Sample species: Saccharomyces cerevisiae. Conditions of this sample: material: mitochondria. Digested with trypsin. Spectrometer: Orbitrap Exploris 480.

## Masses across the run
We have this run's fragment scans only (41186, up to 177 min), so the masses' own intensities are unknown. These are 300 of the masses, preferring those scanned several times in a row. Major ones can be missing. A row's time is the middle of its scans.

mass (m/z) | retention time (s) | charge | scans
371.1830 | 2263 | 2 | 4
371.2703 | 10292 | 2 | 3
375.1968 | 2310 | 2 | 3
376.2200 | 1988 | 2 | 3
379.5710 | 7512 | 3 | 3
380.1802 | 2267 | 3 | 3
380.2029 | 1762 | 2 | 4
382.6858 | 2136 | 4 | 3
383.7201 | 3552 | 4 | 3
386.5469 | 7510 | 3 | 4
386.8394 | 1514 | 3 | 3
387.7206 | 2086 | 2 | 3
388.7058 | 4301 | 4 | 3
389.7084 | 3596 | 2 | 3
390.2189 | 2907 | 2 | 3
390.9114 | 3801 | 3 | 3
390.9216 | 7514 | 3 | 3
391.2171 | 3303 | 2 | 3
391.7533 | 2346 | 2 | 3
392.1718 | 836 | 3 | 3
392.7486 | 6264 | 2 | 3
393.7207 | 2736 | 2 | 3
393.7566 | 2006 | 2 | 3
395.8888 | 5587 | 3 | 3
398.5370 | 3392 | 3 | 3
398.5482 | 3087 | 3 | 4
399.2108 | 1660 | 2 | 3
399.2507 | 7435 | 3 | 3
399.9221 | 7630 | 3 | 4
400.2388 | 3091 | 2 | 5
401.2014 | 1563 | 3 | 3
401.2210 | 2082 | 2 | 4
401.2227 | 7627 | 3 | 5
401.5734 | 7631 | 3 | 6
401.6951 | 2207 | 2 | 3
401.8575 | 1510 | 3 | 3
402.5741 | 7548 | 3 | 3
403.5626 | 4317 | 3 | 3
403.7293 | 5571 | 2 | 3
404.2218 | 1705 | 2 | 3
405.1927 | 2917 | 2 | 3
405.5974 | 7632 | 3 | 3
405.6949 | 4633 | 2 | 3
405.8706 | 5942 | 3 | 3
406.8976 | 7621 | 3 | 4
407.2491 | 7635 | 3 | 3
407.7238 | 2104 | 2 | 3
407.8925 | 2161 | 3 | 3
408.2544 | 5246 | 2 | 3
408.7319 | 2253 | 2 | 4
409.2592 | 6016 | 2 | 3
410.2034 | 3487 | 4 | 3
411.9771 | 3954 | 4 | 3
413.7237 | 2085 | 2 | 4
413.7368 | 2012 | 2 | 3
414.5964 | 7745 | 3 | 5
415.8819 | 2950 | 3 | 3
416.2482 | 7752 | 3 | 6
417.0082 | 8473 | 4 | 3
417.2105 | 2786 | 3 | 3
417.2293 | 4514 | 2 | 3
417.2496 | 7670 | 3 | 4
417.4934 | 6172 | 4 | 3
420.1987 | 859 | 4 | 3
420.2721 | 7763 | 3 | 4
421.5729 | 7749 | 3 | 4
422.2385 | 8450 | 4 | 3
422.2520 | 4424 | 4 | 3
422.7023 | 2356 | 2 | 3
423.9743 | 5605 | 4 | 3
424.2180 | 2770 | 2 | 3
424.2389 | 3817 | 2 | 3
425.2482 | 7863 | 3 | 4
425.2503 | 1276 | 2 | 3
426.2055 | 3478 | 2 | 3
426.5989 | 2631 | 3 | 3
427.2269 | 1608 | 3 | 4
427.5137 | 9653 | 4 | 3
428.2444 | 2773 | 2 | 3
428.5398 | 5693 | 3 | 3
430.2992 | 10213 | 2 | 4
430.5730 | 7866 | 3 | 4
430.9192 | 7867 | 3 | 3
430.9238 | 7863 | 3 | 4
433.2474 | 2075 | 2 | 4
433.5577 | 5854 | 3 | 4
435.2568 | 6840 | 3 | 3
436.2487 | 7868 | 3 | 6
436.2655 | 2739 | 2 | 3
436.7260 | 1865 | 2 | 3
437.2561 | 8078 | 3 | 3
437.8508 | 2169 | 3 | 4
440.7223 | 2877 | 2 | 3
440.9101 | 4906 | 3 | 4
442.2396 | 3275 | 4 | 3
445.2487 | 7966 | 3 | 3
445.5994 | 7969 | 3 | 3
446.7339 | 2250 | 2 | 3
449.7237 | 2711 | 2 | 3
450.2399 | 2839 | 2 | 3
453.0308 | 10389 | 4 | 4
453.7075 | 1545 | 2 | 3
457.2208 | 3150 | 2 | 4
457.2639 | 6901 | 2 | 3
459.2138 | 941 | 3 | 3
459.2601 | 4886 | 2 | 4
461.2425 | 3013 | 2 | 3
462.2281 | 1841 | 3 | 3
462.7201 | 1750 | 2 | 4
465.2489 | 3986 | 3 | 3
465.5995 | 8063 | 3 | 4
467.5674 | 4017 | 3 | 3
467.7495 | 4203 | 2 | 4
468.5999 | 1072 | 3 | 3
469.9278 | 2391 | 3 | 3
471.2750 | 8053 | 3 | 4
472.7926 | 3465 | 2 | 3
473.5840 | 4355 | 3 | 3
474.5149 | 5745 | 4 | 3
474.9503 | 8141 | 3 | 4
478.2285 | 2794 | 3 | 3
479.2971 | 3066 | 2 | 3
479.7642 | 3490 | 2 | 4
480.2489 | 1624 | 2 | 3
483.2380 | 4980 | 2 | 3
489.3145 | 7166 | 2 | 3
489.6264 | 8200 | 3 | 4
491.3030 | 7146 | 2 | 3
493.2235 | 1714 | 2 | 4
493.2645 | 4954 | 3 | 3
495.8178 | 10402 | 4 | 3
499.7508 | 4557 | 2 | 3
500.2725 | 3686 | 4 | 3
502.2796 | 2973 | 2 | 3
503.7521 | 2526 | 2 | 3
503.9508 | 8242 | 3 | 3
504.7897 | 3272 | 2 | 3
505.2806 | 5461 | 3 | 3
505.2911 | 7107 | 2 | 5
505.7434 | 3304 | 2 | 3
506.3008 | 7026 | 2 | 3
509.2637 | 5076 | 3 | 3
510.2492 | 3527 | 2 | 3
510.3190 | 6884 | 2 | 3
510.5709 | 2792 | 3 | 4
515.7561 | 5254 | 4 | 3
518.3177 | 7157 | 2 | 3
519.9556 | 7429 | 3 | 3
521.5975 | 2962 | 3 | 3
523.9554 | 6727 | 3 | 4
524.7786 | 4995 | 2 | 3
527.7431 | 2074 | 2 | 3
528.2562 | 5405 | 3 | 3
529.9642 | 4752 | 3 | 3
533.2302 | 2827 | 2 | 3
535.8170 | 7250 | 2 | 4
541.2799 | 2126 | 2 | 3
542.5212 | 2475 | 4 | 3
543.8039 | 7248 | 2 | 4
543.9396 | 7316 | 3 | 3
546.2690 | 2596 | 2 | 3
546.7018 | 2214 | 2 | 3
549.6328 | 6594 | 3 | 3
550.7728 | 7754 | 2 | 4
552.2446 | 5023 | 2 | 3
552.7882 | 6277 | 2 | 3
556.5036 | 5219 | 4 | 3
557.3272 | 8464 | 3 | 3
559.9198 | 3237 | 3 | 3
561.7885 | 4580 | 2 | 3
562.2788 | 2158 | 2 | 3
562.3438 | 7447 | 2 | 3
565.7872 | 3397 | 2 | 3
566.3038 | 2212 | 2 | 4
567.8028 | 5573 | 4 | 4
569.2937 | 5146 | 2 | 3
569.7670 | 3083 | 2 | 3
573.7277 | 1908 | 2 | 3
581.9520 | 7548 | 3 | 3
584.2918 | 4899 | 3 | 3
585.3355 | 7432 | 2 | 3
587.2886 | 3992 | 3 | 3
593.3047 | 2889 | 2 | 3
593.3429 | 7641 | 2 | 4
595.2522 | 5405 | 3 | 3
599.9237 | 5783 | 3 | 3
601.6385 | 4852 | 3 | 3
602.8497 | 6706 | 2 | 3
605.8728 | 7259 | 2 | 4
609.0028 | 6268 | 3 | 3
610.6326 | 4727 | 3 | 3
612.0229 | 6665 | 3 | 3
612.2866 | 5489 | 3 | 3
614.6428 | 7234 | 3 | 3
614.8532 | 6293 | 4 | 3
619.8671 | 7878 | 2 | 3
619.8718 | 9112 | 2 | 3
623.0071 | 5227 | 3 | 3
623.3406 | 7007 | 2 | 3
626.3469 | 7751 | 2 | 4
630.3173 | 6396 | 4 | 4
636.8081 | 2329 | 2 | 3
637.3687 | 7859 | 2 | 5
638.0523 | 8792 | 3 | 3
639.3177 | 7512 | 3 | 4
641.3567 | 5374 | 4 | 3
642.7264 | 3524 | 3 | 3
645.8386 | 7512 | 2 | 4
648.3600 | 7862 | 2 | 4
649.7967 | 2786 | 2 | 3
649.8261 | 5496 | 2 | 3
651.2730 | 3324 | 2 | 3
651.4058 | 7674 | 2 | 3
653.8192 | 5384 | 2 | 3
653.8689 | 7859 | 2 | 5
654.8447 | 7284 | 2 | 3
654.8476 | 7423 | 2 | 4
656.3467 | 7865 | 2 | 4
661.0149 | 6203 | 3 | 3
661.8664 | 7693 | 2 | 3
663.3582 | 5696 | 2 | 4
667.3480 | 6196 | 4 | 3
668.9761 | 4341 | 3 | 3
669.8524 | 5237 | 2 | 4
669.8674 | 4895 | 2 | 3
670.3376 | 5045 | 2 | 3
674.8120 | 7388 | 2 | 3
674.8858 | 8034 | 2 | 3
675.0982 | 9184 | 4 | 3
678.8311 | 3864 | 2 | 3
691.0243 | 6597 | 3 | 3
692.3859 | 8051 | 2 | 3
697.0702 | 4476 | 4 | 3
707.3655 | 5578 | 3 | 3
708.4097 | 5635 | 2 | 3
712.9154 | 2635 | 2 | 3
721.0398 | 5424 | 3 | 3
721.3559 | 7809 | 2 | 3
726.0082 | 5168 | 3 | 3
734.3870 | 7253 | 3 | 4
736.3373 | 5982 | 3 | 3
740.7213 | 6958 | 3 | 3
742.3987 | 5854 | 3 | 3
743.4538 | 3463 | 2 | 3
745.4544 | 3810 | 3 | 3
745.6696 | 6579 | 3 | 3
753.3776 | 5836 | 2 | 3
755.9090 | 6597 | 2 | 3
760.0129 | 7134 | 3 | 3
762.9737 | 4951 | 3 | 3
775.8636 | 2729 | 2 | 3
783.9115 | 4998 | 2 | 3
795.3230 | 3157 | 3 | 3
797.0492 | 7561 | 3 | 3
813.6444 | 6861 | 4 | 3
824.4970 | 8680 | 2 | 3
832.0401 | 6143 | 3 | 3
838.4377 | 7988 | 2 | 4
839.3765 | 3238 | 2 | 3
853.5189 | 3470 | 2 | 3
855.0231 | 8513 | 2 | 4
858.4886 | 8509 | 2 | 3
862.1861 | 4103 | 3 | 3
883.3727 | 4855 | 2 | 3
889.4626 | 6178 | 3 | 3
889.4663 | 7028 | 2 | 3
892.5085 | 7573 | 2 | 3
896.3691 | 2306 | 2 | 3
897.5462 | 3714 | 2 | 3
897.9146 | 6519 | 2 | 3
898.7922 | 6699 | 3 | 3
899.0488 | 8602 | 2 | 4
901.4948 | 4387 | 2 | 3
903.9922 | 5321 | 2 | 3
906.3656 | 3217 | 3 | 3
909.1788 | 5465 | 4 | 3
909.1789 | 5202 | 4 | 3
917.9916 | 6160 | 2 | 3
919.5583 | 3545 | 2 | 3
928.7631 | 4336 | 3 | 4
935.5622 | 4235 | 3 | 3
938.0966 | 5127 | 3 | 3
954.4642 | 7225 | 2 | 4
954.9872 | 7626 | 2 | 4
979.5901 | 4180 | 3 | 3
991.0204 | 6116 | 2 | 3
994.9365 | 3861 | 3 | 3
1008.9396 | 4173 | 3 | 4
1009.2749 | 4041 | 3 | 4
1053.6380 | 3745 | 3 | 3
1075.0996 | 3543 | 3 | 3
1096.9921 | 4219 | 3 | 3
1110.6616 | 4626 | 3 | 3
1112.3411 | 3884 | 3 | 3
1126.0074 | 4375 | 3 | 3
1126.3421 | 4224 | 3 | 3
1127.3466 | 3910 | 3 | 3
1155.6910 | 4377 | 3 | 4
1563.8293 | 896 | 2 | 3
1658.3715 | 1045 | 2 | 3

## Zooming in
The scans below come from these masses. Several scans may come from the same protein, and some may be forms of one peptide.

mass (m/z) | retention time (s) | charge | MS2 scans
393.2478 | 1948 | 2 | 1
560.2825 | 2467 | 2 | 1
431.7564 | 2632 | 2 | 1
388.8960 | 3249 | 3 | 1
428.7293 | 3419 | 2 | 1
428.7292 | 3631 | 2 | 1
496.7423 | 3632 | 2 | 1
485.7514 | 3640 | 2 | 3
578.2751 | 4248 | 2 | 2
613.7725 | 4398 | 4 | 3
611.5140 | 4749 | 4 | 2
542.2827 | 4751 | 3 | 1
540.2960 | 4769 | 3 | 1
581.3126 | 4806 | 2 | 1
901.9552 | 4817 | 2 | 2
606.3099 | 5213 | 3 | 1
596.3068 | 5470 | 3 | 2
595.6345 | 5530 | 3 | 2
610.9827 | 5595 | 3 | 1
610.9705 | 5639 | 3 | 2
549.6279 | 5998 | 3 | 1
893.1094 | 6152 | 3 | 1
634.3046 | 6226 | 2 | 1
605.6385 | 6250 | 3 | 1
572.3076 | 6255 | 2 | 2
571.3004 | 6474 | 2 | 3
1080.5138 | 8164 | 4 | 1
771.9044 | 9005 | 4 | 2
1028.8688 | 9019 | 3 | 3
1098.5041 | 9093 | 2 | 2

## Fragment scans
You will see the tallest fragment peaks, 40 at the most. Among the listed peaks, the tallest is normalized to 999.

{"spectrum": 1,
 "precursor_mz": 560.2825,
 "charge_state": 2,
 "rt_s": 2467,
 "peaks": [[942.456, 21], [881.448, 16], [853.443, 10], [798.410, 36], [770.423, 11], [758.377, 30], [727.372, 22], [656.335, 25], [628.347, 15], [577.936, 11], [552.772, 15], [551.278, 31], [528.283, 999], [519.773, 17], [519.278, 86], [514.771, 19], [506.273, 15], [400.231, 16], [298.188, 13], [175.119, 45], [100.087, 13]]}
Plausible peptides:
1. (fo)-IRTQEAAM(ox)R: 0.35
Fragment ions: 528.28 = precursor-CH4SO(2+); 175.12 = y1; 798.41 = b7; 551.28 = precursor-H2O(2+); 758.38 = y7-CH4SO; 656.34 = b5; 727.37 = b6; 400.23 = y4-CH4SO; 881.45 = b8-CH4SO; 298.19 = b2

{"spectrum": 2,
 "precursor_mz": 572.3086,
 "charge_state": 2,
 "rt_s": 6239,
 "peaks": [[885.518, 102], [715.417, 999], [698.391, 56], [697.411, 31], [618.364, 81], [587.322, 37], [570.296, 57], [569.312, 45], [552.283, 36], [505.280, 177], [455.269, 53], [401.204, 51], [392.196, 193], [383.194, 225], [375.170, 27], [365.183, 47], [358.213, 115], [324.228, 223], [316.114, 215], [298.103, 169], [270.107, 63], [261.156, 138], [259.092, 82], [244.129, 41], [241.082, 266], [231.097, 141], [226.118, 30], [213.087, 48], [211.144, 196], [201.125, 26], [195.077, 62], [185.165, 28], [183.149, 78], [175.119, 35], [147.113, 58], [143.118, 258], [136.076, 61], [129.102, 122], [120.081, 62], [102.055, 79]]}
Plausible peptides:
1. EEGIPLLMNK: 0.99
Fragment ions: 715.42 = y6; 241.08 = b2-H2O; 324.23 = int(IPL); 316.11 = b3; 211.14 = int(IP); 392.20 = y3; 505.28 = y4; 298.10 = b3-H2O; 231.10 = a2; 261.16 = y2; 129.10 = y1-H2O; 358.21 = y6(2+); 885.52 = y8; 259.09 = b2; 618.36 = y5; 102.06 = a1; 183.15 = int(IP-CO); 147.11 = y1; 698.39 = y6-NH3; 455.27 = int(PLLM); 569.31 = int(PLLMN); 244.13 = y2-NH3; 375.17 = y3-NH3

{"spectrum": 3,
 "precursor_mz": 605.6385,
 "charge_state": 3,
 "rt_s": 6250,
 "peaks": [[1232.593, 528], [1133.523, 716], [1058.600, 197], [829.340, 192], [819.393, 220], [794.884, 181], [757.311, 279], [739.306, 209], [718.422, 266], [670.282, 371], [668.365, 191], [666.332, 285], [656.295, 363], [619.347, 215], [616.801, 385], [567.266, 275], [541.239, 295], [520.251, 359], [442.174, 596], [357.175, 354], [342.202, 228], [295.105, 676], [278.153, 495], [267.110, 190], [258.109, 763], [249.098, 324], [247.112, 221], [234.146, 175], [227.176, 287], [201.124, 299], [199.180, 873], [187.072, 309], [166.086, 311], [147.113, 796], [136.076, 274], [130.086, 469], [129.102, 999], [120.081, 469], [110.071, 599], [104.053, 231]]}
Plausible peptides:
1. (fo)-EHFVESPDKVDLIMK: 0.55
Fragment ions: 129.10 = y1-H2O; 199.18 = int(LI-CO); 147.11 = y1; 295.11 = b2; 110.07 = imm. H; 442.17 = b3; 278.15 = y2; 130.09 = y1-NH3; 120.08 = imm. F; 670.28 = b5; 656.30 = b11(2+); 541.24 = b4; 227.18 = int(LI); 757.31 = b6; 718.42 = y6; 104.05 = imm. M; 342.20 = int(DLI); 619.35 = y5; 739.31 = b6-H2O; 1058.60 = y9; 668.37 = int(PDKVDL); 267.11 = a2

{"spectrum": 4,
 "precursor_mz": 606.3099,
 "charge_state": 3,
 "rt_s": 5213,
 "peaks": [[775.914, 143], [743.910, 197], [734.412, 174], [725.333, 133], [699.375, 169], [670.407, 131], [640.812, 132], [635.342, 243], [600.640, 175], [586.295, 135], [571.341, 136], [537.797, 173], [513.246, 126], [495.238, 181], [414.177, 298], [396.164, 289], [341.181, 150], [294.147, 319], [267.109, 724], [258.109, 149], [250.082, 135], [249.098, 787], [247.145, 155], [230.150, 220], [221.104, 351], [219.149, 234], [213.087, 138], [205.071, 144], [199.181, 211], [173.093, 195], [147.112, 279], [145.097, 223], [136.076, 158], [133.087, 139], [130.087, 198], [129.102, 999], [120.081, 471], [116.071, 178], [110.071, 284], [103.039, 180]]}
Plausible peptides:
1. EHFVE(me)SPDKVDLIM(ox)K: 0.85
Fragment ions: 129.10 = y1-H2O; 249.10 = b2-H2O; 267.11 = b2; 120.08 = imm. F; 294.15 = y2; 414.18 = b3; 396.16 = b3-H2O; 110.07 = imm. H; 147.11 = y1; 635.34 = y5; 219.15 = int(FV-CO); 230.15 = y2-CH4SO; 130.09 = y1-NH3; 743.91 = y13-CH4SO(2+); 495.24 = b4-H2O; 600.64 = precursor-NH3(3+); 734.41 = y6; 537.80 = y9(2+); 247.15 = int(FV); 341.18 = int(PDK); 775.91 = y13(2+); 213.09 = int(PD); 571.34 = y5-CH4SO; 513.25 = b4

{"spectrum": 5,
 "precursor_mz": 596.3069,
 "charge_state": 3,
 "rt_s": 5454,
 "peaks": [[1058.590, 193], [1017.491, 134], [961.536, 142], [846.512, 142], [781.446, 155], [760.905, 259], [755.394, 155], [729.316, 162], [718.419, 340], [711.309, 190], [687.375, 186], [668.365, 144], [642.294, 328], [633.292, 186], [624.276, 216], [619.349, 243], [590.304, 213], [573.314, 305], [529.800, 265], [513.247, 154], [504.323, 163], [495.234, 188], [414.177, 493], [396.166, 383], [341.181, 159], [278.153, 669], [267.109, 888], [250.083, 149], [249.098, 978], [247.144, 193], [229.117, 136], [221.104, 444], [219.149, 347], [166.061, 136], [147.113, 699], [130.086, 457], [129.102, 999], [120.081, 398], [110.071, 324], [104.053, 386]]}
Relative to scan 4, this peptide measures about 30.01 Da lighter. Recurring here: that scan's b2, b3, b4 and y1. Shifted by that mass, divided by the ion's charge: scan 4's y13(2+) to 760.91.
Plausible peptides:
1. EHFVESPDKVDLIMK: 0.99
Fragment ions: 129.10 = y1-H2O; 249.10 = b2-H2O; 267.11 = b2; 147.11 = y1; 278.15 = y2; 414.18 = b3; 130.09 = y1-NH3; 120.08 = imm. F; 104.05 = imm. M; 396.17 = b3-H2O; 219.15 = int(FV-CO); 718.42 = y6; 642.29 = b5; 110.07 = imm. H; 573.31 = y10(2+); 529.80 = y9(2+); 760.91 = y13(2+); 619.35 = y5; 624.28 = b5-H2O; 590.30 = precursor-H2O(3+); 1058.59 = y9; 247.14 = int(FV); 711.31 = b6-H2O; 495.23 = b4-H2O; 633.29 = b11-H2O(2+); 687.38 = y12(2+); 504.32 = y4; 729.32 = b6; 341.18 = int(PDK); 513.25 = b4; 668.37 = int(PDKVDL); 846.51 = y7; 961.54 = y8; 229.12 = int(VE)

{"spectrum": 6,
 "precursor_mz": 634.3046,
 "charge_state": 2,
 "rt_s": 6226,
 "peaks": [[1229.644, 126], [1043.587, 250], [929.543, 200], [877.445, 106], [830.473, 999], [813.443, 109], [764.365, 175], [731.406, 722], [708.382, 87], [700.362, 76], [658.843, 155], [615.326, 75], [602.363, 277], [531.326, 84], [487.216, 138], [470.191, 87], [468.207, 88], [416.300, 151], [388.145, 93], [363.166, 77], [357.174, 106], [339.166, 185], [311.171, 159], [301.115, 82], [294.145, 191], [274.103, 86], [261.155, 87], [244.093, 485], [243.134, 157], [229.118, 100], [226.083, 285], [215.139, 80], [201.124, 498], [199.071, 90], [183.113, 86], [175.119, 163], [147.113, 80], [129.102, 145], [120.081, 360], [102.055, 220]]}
Plausible peptides:
1. (fo)-TNFLNM(ox)QIDK: 0.35
Fragment ions: 244.09 = b2; 120.08 = imm. F; 226.08 = b2-H2O; 102.06 = a1; 764.37 = y6; 129.10 = y1-H2O; 487.22 = b4-NH3; 813.44 = y7-CH4SO; 357.17 = int(QID); 877.45 = y7; 147.11 = y1; 363.17 = a3; 700.36 = y6-CH4SO

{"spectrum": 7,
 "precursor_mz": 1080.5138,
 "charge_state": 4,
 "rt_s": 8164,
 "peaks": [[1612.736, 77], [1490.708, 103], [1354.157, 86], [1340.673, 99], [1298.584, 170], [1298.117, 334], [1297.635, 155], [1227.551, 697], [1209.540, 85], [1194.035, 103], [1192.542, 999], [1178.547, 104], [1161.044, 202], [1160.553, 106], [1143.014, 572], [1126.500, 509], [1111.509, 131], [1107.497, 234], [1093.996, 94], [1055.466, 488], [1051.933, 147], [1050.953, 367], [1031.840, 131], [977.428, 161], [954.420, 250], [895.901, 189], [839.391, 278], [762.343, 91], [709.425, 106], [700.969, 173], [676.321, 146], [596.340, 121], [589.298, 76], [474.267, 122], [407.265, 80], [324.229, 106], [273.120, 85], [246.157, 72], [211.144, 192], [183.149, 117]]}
Plausible peptides:
1. SGPLYNYADRDHC(cam)IQYM(ox)IAVPLITGNLTATDYSDEVAR: 0.90
Fragment ions: 1192.54 = b20(2+); 1227.55 = y11; 1143.01 = b19(2+); 1126.50 = y10; 1055.47 = y9; 1050.95 = b17(2+); 839.39 = y7; 954.42 = y8; 1107.50 = b18(2+); 211.14 = int(PL); 895.90 = b15(2+); 700.97 = b17(3+); 977.43 = b16(2+); 676.32 = y6; 474.27 = y4; 596.34 = int(PLITGN); 183.15 = int(PL-CO); 324.23 = int(PLI); 762.34 = b19(3+); 1354.16 = b23(2+); 273.12 = int(TGN); 1209.54 = y11-H2O; 1612.74 = y15; 589.30 = y5; 246.16 = y2

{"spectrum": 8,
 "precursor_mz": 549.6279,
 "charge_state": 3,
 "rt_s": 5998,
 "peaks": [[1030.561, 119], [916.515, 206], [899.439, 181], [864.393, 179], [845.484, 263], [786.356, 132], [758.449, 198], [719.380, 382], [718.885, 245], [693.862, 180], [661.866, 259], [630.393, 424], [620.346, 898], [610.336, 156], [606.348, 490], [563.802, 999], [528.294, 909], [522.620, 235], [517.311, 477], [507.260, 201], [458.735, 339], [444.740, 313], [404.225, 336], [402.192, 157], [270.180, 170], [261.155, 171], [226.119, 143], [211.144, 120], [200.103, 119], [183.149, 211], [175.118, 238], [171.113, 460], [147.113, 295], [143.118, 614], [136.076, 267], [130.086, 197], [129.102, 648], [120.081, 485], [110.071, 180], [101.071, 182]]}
Plausible peptides:
1. (fo)-FRREEGIPLLM(ox)NK: 0.40
Fragment ions: 563.80 = b9(2+); 528.29 = precursor-CH4SO(3+); 620.35 = b10(2+); 129.10 = y1-H2O; 120.08 = imm. F; 458.74 = b7(2+); 147.11 = y1; 507.26 = b8(2+); 130.09 = y1-NH3; 899.44 = b7-NH3; 693.86 = b11(2+); 261.16 = y2; 402.19 = b6(2+); 786.36 = b6-NH3; 1030.56 = y9

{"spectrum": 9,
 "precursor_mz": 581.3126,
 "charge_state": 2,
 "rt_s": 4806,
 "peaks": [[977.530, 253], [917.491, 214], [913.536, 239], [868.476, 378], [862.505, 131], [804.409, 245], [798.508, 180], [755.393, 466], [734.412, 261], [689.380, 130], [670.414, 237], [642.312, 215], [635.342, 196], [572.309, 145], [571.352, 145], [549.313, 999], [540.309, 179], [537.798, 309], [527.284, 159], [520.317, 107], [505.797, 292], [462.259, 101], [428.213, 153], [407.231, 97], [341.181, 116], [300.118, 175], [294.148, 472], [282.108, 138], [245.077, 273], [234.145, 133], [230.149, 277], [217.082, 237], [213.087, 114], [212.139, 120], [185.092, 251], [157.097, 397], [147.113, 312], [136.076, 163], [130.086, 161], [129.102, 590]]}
Compared with scan 4, this peptide measures about 655.30 Da lighter. Shared peaks include that scan's y1, y2, y5, y6 and y9(2+).
Plausible peptides:
1. SPDKVDLIM(ox)K: 0.99
Fragment ions: 549.31 = precursor-CH4SO(2+); 129.10 = y1-H2O; 294.15 = y2; 755.39 = b7; 157.10 = a2; 868.48 = b8; 147.11 = y1; 537.80 = y9(2+); 505.80 = y9-CH4SO(2+); 230.15 = y2-CH4SO; 734.41 = y6; 977.53 = y8; 185.09 = b2; 913.54 = y8-CH4SO; 670.41 = y6-CH4SO; 642.31 = b6; 635.34 = y5; 798.51 = y7-CH4SO; 300.12 = b3; 130.09 = y1-NH3; 527.28 = b5; 428.21 = b4; 572.31 = precursor-H2O(2+); 282.11 = b3-H2O; 862.51 = y7; 341.18 = int(PDK); 213.09 = int(PD); 520.32 = y4; 407.23 = y3

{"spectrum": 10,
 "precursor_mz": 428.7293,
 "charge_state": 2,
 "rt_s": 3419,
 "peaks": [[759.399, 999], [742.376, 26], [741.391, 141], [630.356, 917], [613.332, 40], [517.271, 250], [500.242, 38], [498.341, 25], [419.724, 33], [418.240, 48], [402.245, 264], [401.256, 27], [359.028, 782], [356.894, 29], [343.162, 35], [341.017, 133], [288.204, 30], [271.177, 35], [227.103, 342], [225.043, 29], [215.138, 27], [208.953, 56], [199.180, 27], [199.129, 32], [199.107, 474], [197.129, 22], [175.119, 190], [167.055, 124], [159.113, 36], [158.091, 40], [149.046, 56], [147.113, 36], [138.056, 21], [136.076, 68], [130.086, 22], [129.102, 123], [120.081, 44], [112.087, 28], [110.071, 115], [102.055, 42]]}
Plausible peptides:
1. PEIDNLR: 0.99
Fragment ions: 759.40 = y6; 630.36 = y5; 199.11 = a2; 227.10 = b2; 402.25 = y3; 517.27 = y4; 175.12 = y1; 741.39 = y6-H2O; 102.06 = imm. E; 613.33 = y5-NH3; 158.09 = y1-NH3; 500.24 = y4-NH3; 343.16 = int(IDN); 271.18 = y2-NH3; 419.72 = precursor-H2O(2+); 288.20 = y2; 112.09 = imm. R-NH3; 742.38 = y6-NH3

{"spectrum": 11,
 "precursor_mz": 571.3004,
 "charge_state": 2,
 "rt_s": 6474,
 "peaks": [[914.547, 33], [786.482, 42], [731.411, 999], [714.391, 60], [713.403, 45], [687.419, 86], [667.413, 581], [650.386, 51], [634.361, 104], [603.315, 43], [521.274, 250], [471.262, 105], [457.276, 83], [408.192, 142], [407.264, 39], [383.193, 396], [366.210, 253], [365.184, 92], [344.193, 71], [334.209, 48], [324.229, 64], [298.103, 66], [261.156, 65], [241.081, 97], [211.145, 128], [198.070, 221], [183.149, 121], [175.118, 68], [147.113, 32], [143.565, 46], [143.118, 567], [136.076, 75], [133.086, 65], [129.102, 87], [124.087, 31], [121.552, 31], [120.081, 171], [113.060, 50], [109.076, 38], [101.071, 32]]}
Plausible peptides:
1. (pyro)-EEGIPLLM(ox)NK: 0.75
Fragment ions: 731.41 = y6; 667.41 = y6-CH4SO; 366.21 = y6(2+); 521.27 = y4; 408.19 = y3; 471.26 = int(PLLM(ox)); 634.36 = y5; 241.08 = b2; 129.10 = y1-H2O; 457.28 = y4-CH4SO; 344.19 = y3-CH4SO; 298.10 = b3; 261.16 = y2; 324.23 = int(IPL); 714.39 = y6-NH3; 334.21 = y6-CH4SO(2+); 603.32 = b6-H2O; 147.11 = y1

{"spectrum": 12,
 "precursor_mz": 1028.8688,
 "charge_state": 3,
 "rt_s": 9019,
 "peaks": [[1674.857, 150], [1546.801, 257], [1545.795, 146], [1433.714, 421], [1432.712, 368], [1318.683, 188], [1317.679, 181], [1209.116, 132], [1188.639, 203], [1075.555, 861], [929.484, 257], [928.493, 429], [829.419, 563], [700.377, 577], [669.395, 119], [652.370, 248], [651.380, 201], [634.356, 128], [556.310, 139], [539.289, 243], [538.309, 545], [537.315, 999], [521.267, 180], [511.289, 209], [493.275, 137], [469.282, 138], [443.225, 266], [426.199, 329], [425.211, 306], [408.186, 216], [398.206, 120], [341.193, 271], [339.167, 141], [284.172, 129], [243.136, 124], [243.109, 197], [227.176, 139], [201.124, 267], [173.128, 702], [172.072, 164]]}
Plausible peptides:
1. SIGNALLIELNDGTQLDEIFVEYPVGHK: 0.99
Fragment ions: 537.32 = y5; 1075.56 = y9; 173.13 = a2; 700.38 = y6; 829.42 = y7; 928.49 = y8; 1433.71 = y12 isotope; 1432.71 = y12; 426.20 = b5-NH3; 425.21 = b5-H2O; 341.19 = y3; 201.12 = b2; 443.23 = b5; 1546.80 = y13 isotope; 652.37 = b7-NH3; 539.29 = b6-NH3; 1188.64 = y10; 651.38 = b7-H2O; 243.11 = int(GNA); 1318.68 = y11 isotope; 1317.68 = y11; 172.07 = int(GN); 1545.80 = y13; 556.31 = b6; 227.18 = int(LL); 284.17 = y2; 243.14 = int(IE); 669.40 = b7

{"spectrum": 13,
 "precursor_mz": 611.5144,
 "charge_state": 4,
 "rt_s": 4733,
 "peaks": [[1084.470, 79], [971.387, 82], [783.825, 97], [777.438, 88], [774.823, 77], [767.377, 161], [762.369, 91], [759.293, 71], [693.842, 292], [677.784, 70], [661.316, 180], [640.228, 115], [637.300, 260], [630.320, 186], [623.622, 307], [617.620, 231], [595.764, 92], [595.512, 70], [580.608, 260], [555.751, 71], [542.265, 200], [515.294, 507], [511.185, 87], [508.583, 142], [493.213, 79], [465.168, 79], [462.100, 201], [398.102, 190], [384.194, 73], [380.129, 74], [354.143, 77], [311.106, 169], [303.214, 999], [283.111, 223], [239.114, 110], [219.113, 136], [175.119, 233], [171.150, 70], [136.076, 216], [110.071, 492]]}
Plausible peptides:
1. M(ox)YC(triox)IEDTHLTQNYHDPDKR: 0.90
Fragment ions: 303.21 = y2; 515.29 = y4; 110.07 = imm. H; 623.62 = y15(3+); 693.84 = y11(2+); 580.61 = y14(3+); 637.30 = y10(2+); 175.12 = y1; 283.11 = a2; 136.08 = imm. Y; 462.10 = b3; 542.27 = y13(3+); 398.10 = b3-CH4SO; 630.32 = y5; 661.32 = y16(3+); 311.11 = b2; 767.38 = y6; 508.58 = y12(3+); 640.23 = b5-CH4SO; 239.11 = int(TH); 595.76 = precursor-CH4SO(4+) isotope; 762.37 = y12(2+); 511.19 = b4-CH4SO; 354.14 = int(DTH); 384.19 = y6(2+); 595.51 = precursor-CH4SO(4+)

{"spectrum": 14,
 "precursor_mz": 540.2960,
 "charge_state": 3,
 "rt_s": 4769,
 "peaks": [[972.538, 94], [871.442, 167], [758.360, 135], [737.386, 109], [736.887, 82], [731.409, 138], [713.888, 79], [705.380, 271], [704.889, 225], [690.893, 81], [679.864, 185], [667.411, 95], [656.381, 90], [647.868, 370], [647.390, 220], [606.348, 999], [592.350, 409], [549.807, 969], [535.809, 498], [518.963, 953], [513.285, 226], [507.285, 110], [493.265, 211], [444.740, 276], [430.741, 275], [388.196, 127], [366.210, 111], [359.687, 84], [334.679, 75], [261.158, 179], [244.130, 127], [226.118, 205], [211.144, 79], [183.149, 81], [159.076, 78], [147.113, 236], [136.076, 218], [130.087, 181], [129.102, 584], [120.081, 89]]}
Plausible peptides:
1. FRREEGIPLLM(ox)NK: 0.99
Fragment ions: 606.35 = b10(2+); 549.81 = b9(2+); 518.96 = precursor-CH4SO(3+); 129.10 = y1-H2O; 444.74 = b7(2+); 147.11 = y1; 493.27 = b8(2+); 679.86 = b11(2+); 130.09 = y1-NH3; 261.16 = y2; 871.44 = b7-NH3; 731.41 = y6; 758.36 = b6-NH3; 388.20 = b6(2+); 244.13 = y2-NH3; 366.21 = y6(2+); 737.39 = b12(2+) isotope; 667.41 = y6-CH4SO; 120.08 = imm. F; 359.69 = b5(2+); 736.89 = b12(2+); 183.15 = int(IP-CO); 211.14 = int(IP)

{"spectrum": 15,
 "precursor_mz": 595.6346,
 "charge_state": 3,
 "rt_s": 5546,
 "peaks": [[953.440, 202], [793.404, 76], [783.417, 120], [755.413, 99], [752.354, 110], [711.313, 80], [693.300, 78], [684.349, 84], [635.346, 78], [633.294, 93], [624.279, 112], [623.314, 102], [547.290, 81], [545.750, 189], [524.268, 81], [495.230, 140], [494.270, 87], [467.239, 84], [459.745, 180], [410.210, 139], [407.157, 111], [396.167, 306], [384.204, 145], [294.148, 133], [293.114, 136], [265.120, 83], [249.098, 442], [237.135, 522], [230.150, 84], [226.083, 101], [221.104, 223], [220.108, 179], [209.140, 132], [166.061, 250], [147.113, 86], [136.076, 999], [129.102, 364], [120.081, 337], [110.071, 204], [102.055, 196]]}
Against scan 4, this peptide measures about 32.03 Da lighter. Recurring here: scan 4's y1, y2 and y5.
Plausible peptides:
1. (pyro)-EHFVESPDKVDLIM(ox)K: 0.70
Fragment ions: 249.10 = b2; 129.10 = y1-H2O; 120.08 = imm. F; 396.17 = b3; 221.10 = a2; 110.07 = imm. H; 102.06 = imm. E; 384.20 = int(HFV); 495.23 = b4; 294.15 = y2; 624.28 = b5; 633.29 = b11(2+); 147.11 = y1; 230.15 = y2-CH4SO; 467.24 = a4; 711.31 = b6; 693.30 = b6-H2O; 635.35 = y5

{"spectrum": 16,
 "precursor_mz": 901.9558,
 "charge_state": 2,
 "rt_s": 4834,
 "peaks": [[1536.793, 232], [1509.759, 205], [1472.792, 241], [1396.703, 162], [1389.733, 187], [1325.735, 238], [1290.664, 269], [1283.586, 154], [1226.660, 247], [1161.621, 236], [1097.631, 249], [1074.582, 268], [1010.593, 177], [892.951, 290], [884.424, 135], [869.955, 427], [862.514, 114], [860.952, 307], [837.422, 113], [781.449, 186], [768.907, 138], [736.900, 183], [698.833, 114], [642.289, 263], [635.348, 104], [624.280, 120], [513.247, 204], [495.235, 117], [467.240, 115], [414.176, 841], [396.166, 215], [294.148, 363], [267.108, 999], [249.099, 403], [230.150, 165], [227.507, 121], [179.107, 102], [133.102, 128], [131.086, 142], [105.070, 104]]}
Compared with scan 4, the neutral mass is about 14.01 Da lighter. Recurring here: that scan's b2, b3, b4, y2 and y5. Shifted by that mass, divided by the ion's charge: scan 4's y13(2+) to 768.91.
Plausible peptides:
1. EHFVESPDKVDLIM(ox)K: 0.99
Fragment ions: 267.11 = b2; 414.18 = b3; 869.96 = precursor-CH4SO(2+); 249.10 = b2-H2O; 294.15 = y2; 892.95 = precursor-H2O(2+); 1290.66 = y11; 1074.58 = y9; 642.29 = b5; 1226.66 = y11-CH4SO; 1472.79 = y13-CH4SO; 1325.74 = y12-CH4SO; 1161.62 = y10; 1536.79 = y13; 396.17 = b3-H2O; 1509.76 = b13; 513.25 = b4; 1389.73 = y12; 736.90 = y13-CH4SO(2+); 1010.59 = y9-CH4SO; 230.15 = y2-CH4SO; 1283.59 = b11; 768.91 = y13(2+); 624.28 = b5-H2O; 495.24 = b4-H2O; 862.51 = y7; 698.83 = b12(2+); 837.42 = y14(2+); 635.35 = y5

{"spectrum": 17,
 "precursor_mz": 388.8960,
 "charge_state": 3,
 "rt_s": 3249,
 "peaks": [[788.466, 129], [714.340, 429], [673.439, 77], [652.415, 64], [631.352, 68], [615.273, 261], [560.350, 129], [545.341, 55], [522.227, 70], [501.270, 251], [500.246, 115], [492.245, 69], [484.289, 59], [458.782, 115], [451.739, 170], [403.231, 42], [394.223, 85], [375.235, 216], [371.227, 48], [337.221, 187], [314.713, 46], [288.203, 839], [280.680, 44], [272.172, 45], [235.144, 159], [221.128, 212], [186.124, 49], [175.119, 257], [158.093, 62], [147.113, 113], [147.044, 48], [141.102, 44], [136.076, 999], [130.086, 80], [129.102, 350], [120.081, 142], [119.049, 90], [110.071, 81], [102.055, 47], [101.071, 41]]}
Plausible peptides:
1. TFKDIK(cam)SIR: 0.90
Fragment ions: 288.20 = y2; 175.12 = y1; 501.27 = int(DIK(cam)S); 375.24 = y3; 221.13 = a2; 337.22 = y5(2+); 120.08 = imm. F; 560.35 = y4; 788.47 = y6; 458.78 = y7(2+); 673.44 = y5; 492.25 = b4; 158.09 = y1-NH3; 280.68 = y4(2+)

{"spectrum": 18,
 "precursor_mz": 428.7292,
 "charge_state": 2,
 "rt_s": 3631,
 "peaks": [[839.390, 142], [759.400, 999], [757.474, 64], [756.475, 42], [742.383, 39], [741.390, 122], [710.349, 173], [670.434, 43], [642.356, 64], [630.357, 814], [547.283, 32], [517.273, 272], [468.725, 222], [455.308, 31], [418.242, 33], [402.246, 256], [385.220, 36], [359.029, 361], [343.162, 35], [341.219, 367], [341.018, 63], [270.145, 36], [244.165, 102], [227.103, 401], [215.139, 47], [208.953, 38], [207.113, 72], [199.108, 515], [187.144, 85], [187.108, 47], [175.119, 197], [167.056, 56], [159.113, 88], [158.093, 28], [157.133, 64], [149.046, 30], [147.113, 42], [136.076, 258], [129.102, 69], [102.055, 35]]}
Same precursor as scan 10, but 4 min later. The peaks in common include scan 10's b2, y1, y3, y4, y5 and y6.
Plausible peptides:
1. PEIDNLR: 0.99
Fragment ions: 759.40 = y6; 630.36 = y5; 199.11 = a2; 227.10 = b2; 517.27 = y4; 402.25 = y3; 175.12 = y1; 741.39 = y6-H2O; 385.22 = y3-NH3; 102.06 = imm. E; 343.16 = int(IDN); 158.09 = y1-NH3

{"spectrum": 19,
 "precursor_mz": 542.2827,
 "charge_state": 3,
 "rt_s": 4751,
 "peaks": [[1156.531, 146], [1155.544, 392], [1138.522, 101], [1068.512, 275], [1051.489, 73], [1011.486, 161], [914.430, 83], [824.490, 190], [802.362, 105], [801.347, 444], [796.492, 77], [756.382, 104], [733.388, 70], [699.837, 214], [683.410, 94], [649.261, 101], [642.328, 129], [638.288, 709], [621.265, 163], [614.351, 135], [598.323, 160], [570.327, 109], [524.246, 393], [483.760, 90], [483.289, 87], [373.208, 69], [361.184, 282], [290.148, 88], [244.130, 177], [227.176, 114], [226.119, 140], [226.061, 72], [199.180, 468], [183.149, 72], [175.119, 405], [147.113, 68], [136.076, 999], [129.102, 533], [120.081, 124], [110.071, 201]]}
Plausible peptides:
1. IIDKSGPLYNYADR: 0.99
Fragment ions: 136.08 = imm. Y; 638.29 = y5; 199.18 = a2; 801.35 = y6; 175.12 = y1; 524.25 = y4; 1155.54 = y10; 361.18 = y3; 1068.51 = y9; 699.84 = y12(2+); 824.49 = b8; 244.13 = int(DK); 621.27 = y5-NH3; 1011.49 = y8; 614.35 = b6; 642.33 = y11(2+); 227.18 = b2; 756.38 = y13(2+); 1138.52 = y10-NH3; 290.15 = y2; 914.43 = y7; 796.49 = a8; 1051.49 = y9-NH3

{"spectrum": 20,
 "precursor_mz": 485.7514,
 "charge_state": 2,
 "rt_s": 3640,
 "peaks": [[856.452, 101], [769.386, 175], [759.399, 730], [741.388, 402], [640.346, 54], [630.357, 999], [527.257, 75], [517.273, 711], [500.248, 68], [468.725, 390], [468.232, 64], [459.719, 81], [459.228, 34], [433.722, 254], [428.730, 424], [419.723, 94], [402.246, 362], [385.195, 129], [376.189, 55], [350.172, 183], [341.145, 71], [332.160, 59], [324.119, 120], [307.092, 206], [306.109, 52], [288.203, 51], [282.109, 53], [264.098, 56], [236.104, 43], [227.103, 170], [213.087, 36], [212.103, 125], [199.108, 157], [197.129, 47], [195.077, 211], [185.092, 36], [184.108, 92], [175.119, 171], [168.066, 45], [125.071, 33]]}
Against scan 10, this peptide measures about 114.04 Da heavier. The peaks in common include that scan's y1, y2, y3, y4, y5 and y6. Shifted by that mass: scan 10's b2 to 341.15 (b3 here).
Plausible peptides:
1. NPEIDNLR: 0.99
Fragment ions: 630.36 = y5; 759.40 = y6; 517.27 = y4; 428.73 = y7(2+); 741.39 = y6-H2O; 402.25 = y3; 195.08 = b2-NH3; 175.12 = y1; 227.10 = int(PE); 199.11 = int(PE-CO); 212.10 = b2; 324.12 = b3-NH3; 856.45 = y7; 419.72 = y7-H2O(2+); 184.11 = a2; 341.15 = b3; 500.25 = y4-NH3; 288.20 = y2

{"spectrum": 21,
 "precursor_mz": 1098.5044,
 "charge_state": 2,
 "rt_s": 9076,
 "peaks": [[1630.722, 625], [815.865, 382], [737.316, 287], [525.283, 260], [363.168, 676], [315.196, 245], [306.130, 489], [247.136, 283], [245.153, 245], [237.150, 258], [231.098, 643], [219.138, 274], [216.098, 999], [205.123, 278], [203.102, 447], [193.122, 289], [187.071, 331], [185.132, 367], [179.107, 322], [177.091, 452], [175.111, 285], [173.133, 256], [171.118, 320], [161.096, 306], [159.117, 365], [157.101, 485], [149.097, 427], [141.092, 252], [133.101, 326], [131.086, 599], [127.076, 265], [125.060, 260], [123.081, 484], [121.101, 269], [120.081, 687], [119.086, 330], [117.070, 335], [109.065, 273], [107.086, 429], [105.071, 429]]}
Plausible peptides:
1. TNFLNM(ox)QIDKYMDLFTEG: 0.85
Fragment ions: 216.10 = b2; 120.08 = imm. F; 363.17 = b3; 1630.72 = b13; 306.13 = y3; 815.87 = b13(2+); 187.07 = y2-H2O

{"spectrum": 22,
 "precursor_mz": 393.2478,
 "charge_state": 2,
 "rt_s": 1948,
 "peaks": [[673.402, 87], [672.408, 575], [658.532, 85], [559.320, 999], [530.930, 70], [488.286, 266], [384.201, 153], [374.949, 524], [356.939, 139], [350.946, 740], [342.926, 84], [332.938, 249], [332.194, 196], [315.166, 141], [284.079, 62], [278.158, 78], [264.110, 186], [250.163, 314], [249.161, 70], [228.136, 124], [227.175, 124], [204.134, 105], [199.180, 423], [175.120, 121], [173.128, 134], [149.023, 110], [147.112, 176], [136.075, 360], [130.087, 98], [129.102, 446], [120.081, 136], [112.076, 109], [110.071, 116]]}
Plausible peptides:
1. ILAK(fo)QGK: 0.90
Fragment ions: 559.32 = y5; 672.41 = y6; 129.10 = y1-H2O; 199.18 = a2; 488.29 = y4; 332.19 = y3; 147.11 = y1; 315.17 = y3-NH3; 227.18 = b2; 228.14 = int(AK(fo)); 204.13 = y2; 130.09 = y1-NH3

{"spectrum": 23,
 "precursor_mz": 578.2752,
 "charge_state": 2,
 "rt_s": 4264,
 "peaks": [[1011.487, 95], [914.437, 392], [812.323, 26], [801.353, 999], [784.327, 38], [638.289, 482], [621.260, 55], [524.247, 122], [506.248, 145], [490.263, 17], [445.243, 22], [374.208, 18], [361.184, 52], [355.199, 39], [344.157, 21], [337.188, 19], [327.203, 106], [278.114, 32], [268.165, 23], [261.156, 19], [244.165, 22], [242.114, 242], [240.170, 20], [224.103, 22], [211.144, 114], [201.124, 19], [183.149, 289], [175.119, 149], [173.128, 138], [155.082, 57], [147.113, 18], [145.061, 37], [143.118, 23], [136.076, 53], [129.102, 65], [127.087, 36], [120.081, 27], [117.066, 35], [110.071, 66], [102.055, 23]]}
Relative to scan 19, the neutral mass is about 469.29 Da lighter. Recurring here: that scan's y1, y3, y4, y5, y6, y7 and y8. Shifted by that mass: scan 19's b6 to 145.06 (b2 here), b8 to 355.20 (b4 here).
Plausible peptides:
1. SGPLYNYADR: 0.99
Fragment ions: 801.35 = y6; 638.29 = y5; 914.44 = y7; 183.15 = int(PL-CO); 242.11 = b3; 175.12 = y1; 506.25 = y8(2+); 524.25 = y4; 211.14 = int(PL); 327.20 = a4; 1011.49 = y8; 155.08 = int(GP); 621.26 = y5-NH3; 136.08 = imm. Y; 361.18 = y3; 355.20 = b4; 784.33 = y6-NH3; 145.06 = b2; 127.09 = int(GP-CO); 117.07 = a2; 278.11 = int(YN); 268.17 = int(GPL); 224.10 = b3-H2O; 344.16 = y3-NH3; 337.19 = b4-H2O; 374.21 = int(PLY)

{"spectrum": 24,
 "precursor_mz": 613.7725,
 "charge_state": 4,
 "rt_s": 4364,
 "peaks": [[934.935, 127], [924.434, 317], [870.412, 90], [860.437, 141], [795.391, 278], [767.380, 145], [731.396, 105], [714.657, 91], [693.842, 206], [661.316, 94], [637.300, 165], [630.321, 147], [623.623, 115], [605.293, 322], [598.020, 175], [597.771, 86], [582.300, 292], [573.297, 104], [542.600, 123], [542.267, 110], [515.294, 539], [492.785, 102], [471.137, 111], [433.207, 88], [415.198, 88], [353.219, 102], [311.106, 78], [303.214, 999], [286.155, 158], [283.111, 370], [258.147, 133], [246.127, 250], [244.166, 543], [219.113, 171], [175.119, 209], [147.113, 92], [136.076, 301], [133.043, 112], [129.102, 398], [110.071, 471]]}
Against scan 13, the neutral mass is about 9.03 Da heavier. The peaks in common include that scan's y4, y5, y6, y10(2+), y11(2+), y13(3+), y15(3+) and y16(3+). Shifted by that mass: that scan's b3 to 471.14.
Plausible peptides:
1. M(ox)YC(cam)IEDTHLTQNYHDPDKR: 0.99
Fragment ions: 303.21 = y2; 515.29 = y4; 110.07 = imm. H; 283.11 = a2; 136.08 = imm. Y; 175.12 = y1; 693.84 = y11(2+); 598.02 = precursor-CH4SO(4+) isotope; 637.30 = y10(2+); 630.32 = y5; 767.38 = y6; 934.94 = y15(2+); 542.60 = y13(3+) isotope; 623.62 = y15(3+); 133.04 = imm. C(cam); 471.14 = b3; 542.27 = y13(3+); 661.32 = y16(3+); 714.66 = y17(3+); 870.41 = y14(2+); 597.77 = precursor-CH4SO(4+); 311.11 = b2

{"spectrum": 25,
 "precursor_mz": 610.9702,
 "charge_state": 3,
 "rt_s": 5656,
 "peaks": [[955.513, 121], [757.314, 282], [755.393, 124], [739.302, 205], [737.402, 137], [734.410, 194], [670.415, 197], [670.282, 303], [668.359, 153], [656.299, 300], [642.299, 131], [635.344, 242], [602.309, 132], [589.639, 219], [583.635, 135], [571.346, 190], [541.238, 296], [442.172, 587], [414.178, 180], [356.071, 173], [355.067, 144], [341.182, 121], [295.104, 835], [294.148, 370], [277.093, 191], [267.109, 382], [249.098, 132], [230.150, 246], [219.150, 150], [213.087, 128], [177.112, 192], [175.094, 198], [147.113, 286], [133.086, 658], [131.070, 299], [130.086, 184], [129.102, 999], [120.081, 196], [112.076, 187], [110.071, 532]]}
Against scan 16, the neutral mass is about 27.99 Da heavier. Recurring here: scan 16's y2 and y5. Shifted by that mass: that scan's b2 to 295.10, b3 to 442.17, b4 to 541.24, b5 to 670.28.
Plausible peptides:
1. (fo)-EHFVESPDKVDLIM(ox)K: 0.85
Fragment ions: 129.10 = y1-H2O; 295.10 = b2; 442.17 = b3; 110.07 = imm. H; 267.11 = a2; 294.15 = y2; 670.28 = b5; 656.30 = b11(2+); 541.24 = b4; 147.11 = y1; 757.31 = b6; 230.15 = y2-CH4SO; 635.34 = y5; 589.64 = precursor-CH4SO(3+); 739.30 = b6-H2O; 670.42 = y6-CH4SO; 120.08 = imm. F; 734.41 = y6; 277.09 = b2-H2O; 571.35 = y5-CH4SO; 130.09 = y1-NH3; 414.18 = a3; 668.36 = int(PDKVDL); 213.09 = int(PD); 341.18 = int(PDK)

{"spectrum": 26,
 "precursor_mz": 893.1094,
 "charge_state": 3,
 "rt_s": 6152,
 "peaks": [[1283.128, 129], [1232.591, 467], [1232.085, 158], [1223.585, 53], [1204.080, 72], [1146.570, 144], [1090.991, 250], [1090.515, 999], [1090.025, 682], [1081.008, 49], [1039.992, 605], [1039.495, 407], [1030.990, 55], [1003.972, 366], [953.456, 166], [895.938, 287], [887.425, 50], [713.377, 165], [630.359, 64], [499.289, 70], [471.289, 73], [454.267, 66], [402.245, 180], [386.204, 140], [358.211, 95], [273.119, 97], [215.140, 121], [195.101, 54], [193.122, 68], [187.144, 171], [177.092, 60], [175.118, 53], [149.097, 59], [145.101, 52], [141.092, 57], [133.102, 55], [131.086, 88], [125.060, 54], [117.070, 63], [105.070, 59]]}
Compared with scan 20, the neutral mass is about 1706.82 Da heavier. Shared peaks include that scan's y1, y3 and y5.
Plausible peptides:
1. ITGNLTATDYSDEVARNPEIDNLR: 0.99
Fragment ions: 1090.03 = y19(2+); 1039.99 = y18(2+) isotope; 1039.50 = y18(2+); 1003.97 = y17(2+); 895.94 = y15(2+); 402.25 = y3; 187.14 = a2; 953.46 = y16(2+); 713.38 = y12(2+); 1232.09 = y22(2+); 1146.57 = y20(2+); 386.20 = b4; 215.14 = b2; 273.12 = int(TGN); 358.21 = a4; 499.29 = b5; 630.36 = y5; 1030.99 = y18-NH3(2+); 1223.59 = y22-NH3(2+); 175.12 = y1; 887.43 = precursor-NH3(3+); 1081.01 = b20(2+)

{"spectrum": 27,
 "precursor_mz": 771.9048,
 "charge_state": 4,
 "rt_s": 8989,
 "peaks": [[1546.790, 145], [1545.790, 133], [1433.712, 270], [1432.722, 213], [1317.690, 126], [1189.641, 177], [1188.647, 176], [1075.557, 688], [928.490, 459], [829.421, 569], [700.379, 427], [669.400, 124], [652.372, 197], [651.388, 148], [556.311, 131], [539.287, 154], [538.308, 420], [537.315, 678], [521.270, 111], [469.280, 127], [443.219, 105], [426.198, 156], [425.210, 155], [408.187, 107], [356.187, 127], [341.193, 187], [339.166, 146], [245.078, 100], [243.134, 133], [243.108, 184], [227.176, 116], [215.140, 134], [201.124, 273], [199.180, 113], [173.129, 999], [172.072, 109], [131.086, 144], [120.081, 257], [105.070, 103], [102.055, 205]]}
The same neutral mass as scan 12, at another charge. The peaks in common include scan 12's y6, y7, y8, y9, y10, y11, y12 and y13.
Plausible peptides:
1. SIGNALLIELNDGTQLDEIFVEYPVGHK: 0.99
Fragment ions: 173.13 = a2; 1075.56 = y9; 537.32 = y5; 829.42 = y7; 928.49 = y8; 700.38 = y6; 201.12 = b2; 120.08 = imm. F; 1432.72 = y12; 102.06 = imm. E; 652.37 = b7-NH3; 341.19 = y3; 243.11 = int(GNA); 1189.64 = y10 isotope; 1188.65 = y10; 426.20 = b5-NH3; 425.21 = b5-H2O; 539.29 = b6-NH3; 651.39 = b7-H2O; 1546.79 = y13 isotope; 215.14 = int(IE-CO); 1545.79 = y13; 243.13 = int(IE); 556.31 = b6; 1317.69 = y11; 669.40 = b7; 227.18 = int(LL); 199.18 = int(LL-CO); 172.07 = int(GN); 443.22 = b5; 245.08 = int(DE)

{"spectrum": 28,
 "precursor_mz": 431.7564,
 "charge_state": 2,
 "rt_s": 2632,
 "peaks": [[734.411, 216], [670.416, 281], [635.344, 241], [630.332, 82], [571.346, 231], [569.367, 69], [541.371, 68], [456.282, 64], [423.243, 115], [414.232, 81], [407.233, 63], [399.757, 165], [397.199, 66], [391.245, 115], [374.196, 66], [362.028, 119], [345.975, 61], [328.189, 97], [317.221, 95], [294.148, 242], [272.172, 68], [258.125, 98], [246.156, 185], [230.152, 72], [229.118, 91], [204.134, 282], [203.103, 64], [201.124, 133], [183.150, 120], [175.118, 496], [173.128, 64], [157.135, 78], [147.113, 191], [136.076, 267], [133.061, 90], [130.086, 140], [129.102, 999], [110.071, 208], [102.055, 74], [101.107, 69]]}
Relative to scan 9, this peptide measures about 299.11 Da lighter. Recurring here: that scan's y1, y2, y3, y5 and y6. Shifted by that mass: scan 9's b7 to 456.28 (b4 here), b8 to 569.37 (b5 here).
Plausible peptides:
1. KVDLIM(ox)K: 0.99
Fragment ions: 129.10 = y1-H2O; 670.42 = y6-CH4SO; 294.15 = y2; 635.34 = y5; 571.35 = y5-CH4SO; 734.41 = y6; 147.11 = y1; 399.76 = precursor-CH4SO(2+); 130.09 = y1-NH3; 423.24 = precursor-NH3(2+); 328.19 = int(VDL); 230.15 = y2-CH4SO; 101.11 = a1; 569.37 = b5; 541.37 = a5; 456.28 = b4; 407.23 = y3

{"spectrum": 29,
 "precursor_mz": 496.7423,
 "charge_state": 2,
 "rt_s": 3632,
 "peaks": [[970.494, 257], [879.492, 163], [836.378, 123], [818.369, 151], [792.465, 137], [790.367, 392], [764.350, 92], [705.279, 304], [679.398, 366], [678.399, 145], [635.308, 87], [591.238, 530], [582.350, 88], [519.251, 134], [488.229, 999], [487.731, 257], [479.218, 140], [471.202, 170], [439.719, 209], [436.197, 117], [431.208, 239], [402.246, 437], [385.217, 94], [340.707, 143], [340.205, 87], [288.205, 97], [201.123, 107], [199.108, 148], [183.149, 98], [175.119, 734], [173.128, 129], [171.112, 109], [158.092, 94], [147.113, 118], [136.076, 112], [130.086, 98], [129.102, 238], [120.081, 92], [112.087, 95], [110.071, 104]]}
Against scan 20, the neutral mass is about 21.98 Da heavier. The peaks in common include scan 20's y1, y2 and y3. Moved by the same mass, divided by the ion's charge: scan 20's y7(2+) to 439.72.
Plausible peptides:
1. NPEIDNLR with a sodium ion in place of a proton (+21.982 Da) (unlocalised): 0.90
Fragment ions: 488.23 = precursor-NH3(2+); 175.12 = y1; 591.24 = b5; 402.25 = y3; 790.37 = a7; 705.28 = b6; 487.73 = precursor-H2O(2+); 431.21 = y7-NH3(2+); 439.72 = y7(2+); 818.37 = b7; 288.21 = y2; 112.09 = imm. R-NH3; 385.22 = y3-NH3; 158.09 = y1-NH3; 764.35 = y6-NH3

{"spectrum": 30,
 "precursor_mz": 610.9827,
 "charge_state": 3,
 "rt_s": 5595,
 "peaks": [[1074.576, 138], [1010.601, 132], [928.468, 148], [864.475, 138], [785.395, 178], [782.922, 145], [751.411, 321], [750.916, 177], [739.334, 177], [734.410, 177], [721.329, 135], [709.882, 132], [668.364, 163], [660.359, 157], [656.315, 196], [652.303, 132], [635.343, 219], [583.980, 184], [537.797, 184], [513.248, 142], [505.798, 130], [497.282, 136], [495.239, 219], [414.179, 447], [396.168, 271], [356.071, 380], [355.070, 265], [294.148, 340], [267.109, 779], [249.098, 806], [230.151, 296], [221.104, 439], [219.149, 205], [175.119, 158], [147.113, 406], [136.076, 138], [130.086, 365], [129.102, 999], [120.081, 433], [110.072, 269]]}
Plausible peptides: unassigned

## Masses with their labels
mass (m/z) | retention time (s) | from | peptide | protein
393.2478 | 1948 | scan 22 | ILAK(fo)QGK | PDH1
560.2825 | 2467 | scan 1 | (fo)-IRTQEAAM(ox)R (only a guess) | PDH1, if the peptide is right
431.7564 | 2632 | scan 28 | KVDLIM(ox)K | PDH1
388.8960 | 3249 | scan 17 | TFKDIK(cam)SIR | PDH1
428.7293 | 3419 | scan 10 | PEIDNLR | PDH1
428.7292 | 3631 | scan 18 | PEIDNLR | PDH1
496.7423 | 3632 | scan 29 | NPEIDNLR plus a sodium ion in place of a proton (+21.982 Da), site not determined | PDH1
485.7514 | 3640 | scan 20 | NPEIDNLR | PDH1
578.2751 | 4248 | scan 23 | SGPLYNYADR | PDH1
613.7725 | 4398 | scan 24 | M(ox)YC(cam)IEDTHLTQNYHDPDKR | PDH1
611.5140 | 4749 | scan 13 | M(ox)YC(triox)IEDTHLTQNYHDPDKR | PDH1
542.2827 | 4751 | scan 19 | IIDKSGPLYNYADR | PDH1
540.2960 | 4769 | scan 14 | FRREEGIPLLM(ox)NK | PDH1
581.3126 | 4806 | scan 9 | SPDKVDLIM(ox)K | PDH1
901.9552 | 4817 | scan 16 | EHFVESPDKVDLIM(ox)K | PDH1
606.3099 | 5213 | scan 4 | EHFVE(me)SPDKVDLIM(ox)K | PDH1
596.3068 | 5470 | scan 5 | EHFVESPDKVDLIMK | PDH1
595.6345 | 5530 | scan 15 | (pyro)-EHFVESPDKVDLIM(ox)K (uncertain) | PDH1, if the peptide is right
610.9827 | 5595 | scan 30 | no label | -
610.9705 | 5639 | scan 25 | (fo)-EHFVESPDKVDLIM(ox)K | PDH1
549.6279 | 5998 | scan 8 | (fo)-FRREEGIPLLM(ox)NK (only a guess) | PDH1, if the peptide is right
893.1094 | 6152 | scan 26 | ITGNLTATDYSDEVARNPEIDNLR | PDH1
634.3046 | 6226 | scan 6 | (fo)-TNFLNM(ox)QIDK (only a guess) | PDH1, if the peptide is right
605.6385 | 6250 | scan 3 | (fo)-EHFVESPDKVDLIMK (uncertain) | PDH1, if the peptide is right
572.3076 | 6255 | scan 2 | EEGIPLLMNK | PDH1
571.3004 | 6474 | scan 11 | (pyro)-EEGIPLLM(ox)NK (uncertain) | PDH1, if the peptide is right
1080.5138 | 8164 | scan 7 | SGPLYNYADRDHC(cam)IQYM(ox)IAVPLITGNLTATDYSDEVAR | PDH1
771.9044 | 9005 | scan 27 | SIGNALLIELNDGTQLDEIFVEYPVGHK | PDH1
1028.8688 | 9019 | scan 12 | SIGNALLIELNDGTQLDEIFVEYPVGHK | PDH1
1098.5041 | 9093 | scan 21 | TNFLNM(ox)QIDKYMDLFTEG | PDH1

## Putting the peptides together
- Scans 2, 4, 5, 7, 9, 10, 12, 13, 14, 16, 17, 18, 19, 20, 21, 22, 23, 24, 25, 26, 27, 28 and 29: 16 peptides of Probable 2-methylcitrate dehydratase (PDH1, Q12428). These scans cover residues 337-352, 362-411, 414-473, 480-494 and 499-516 of its 516 residues. Scans 1, 3, 6, 8, 11 and 15 may belong here too.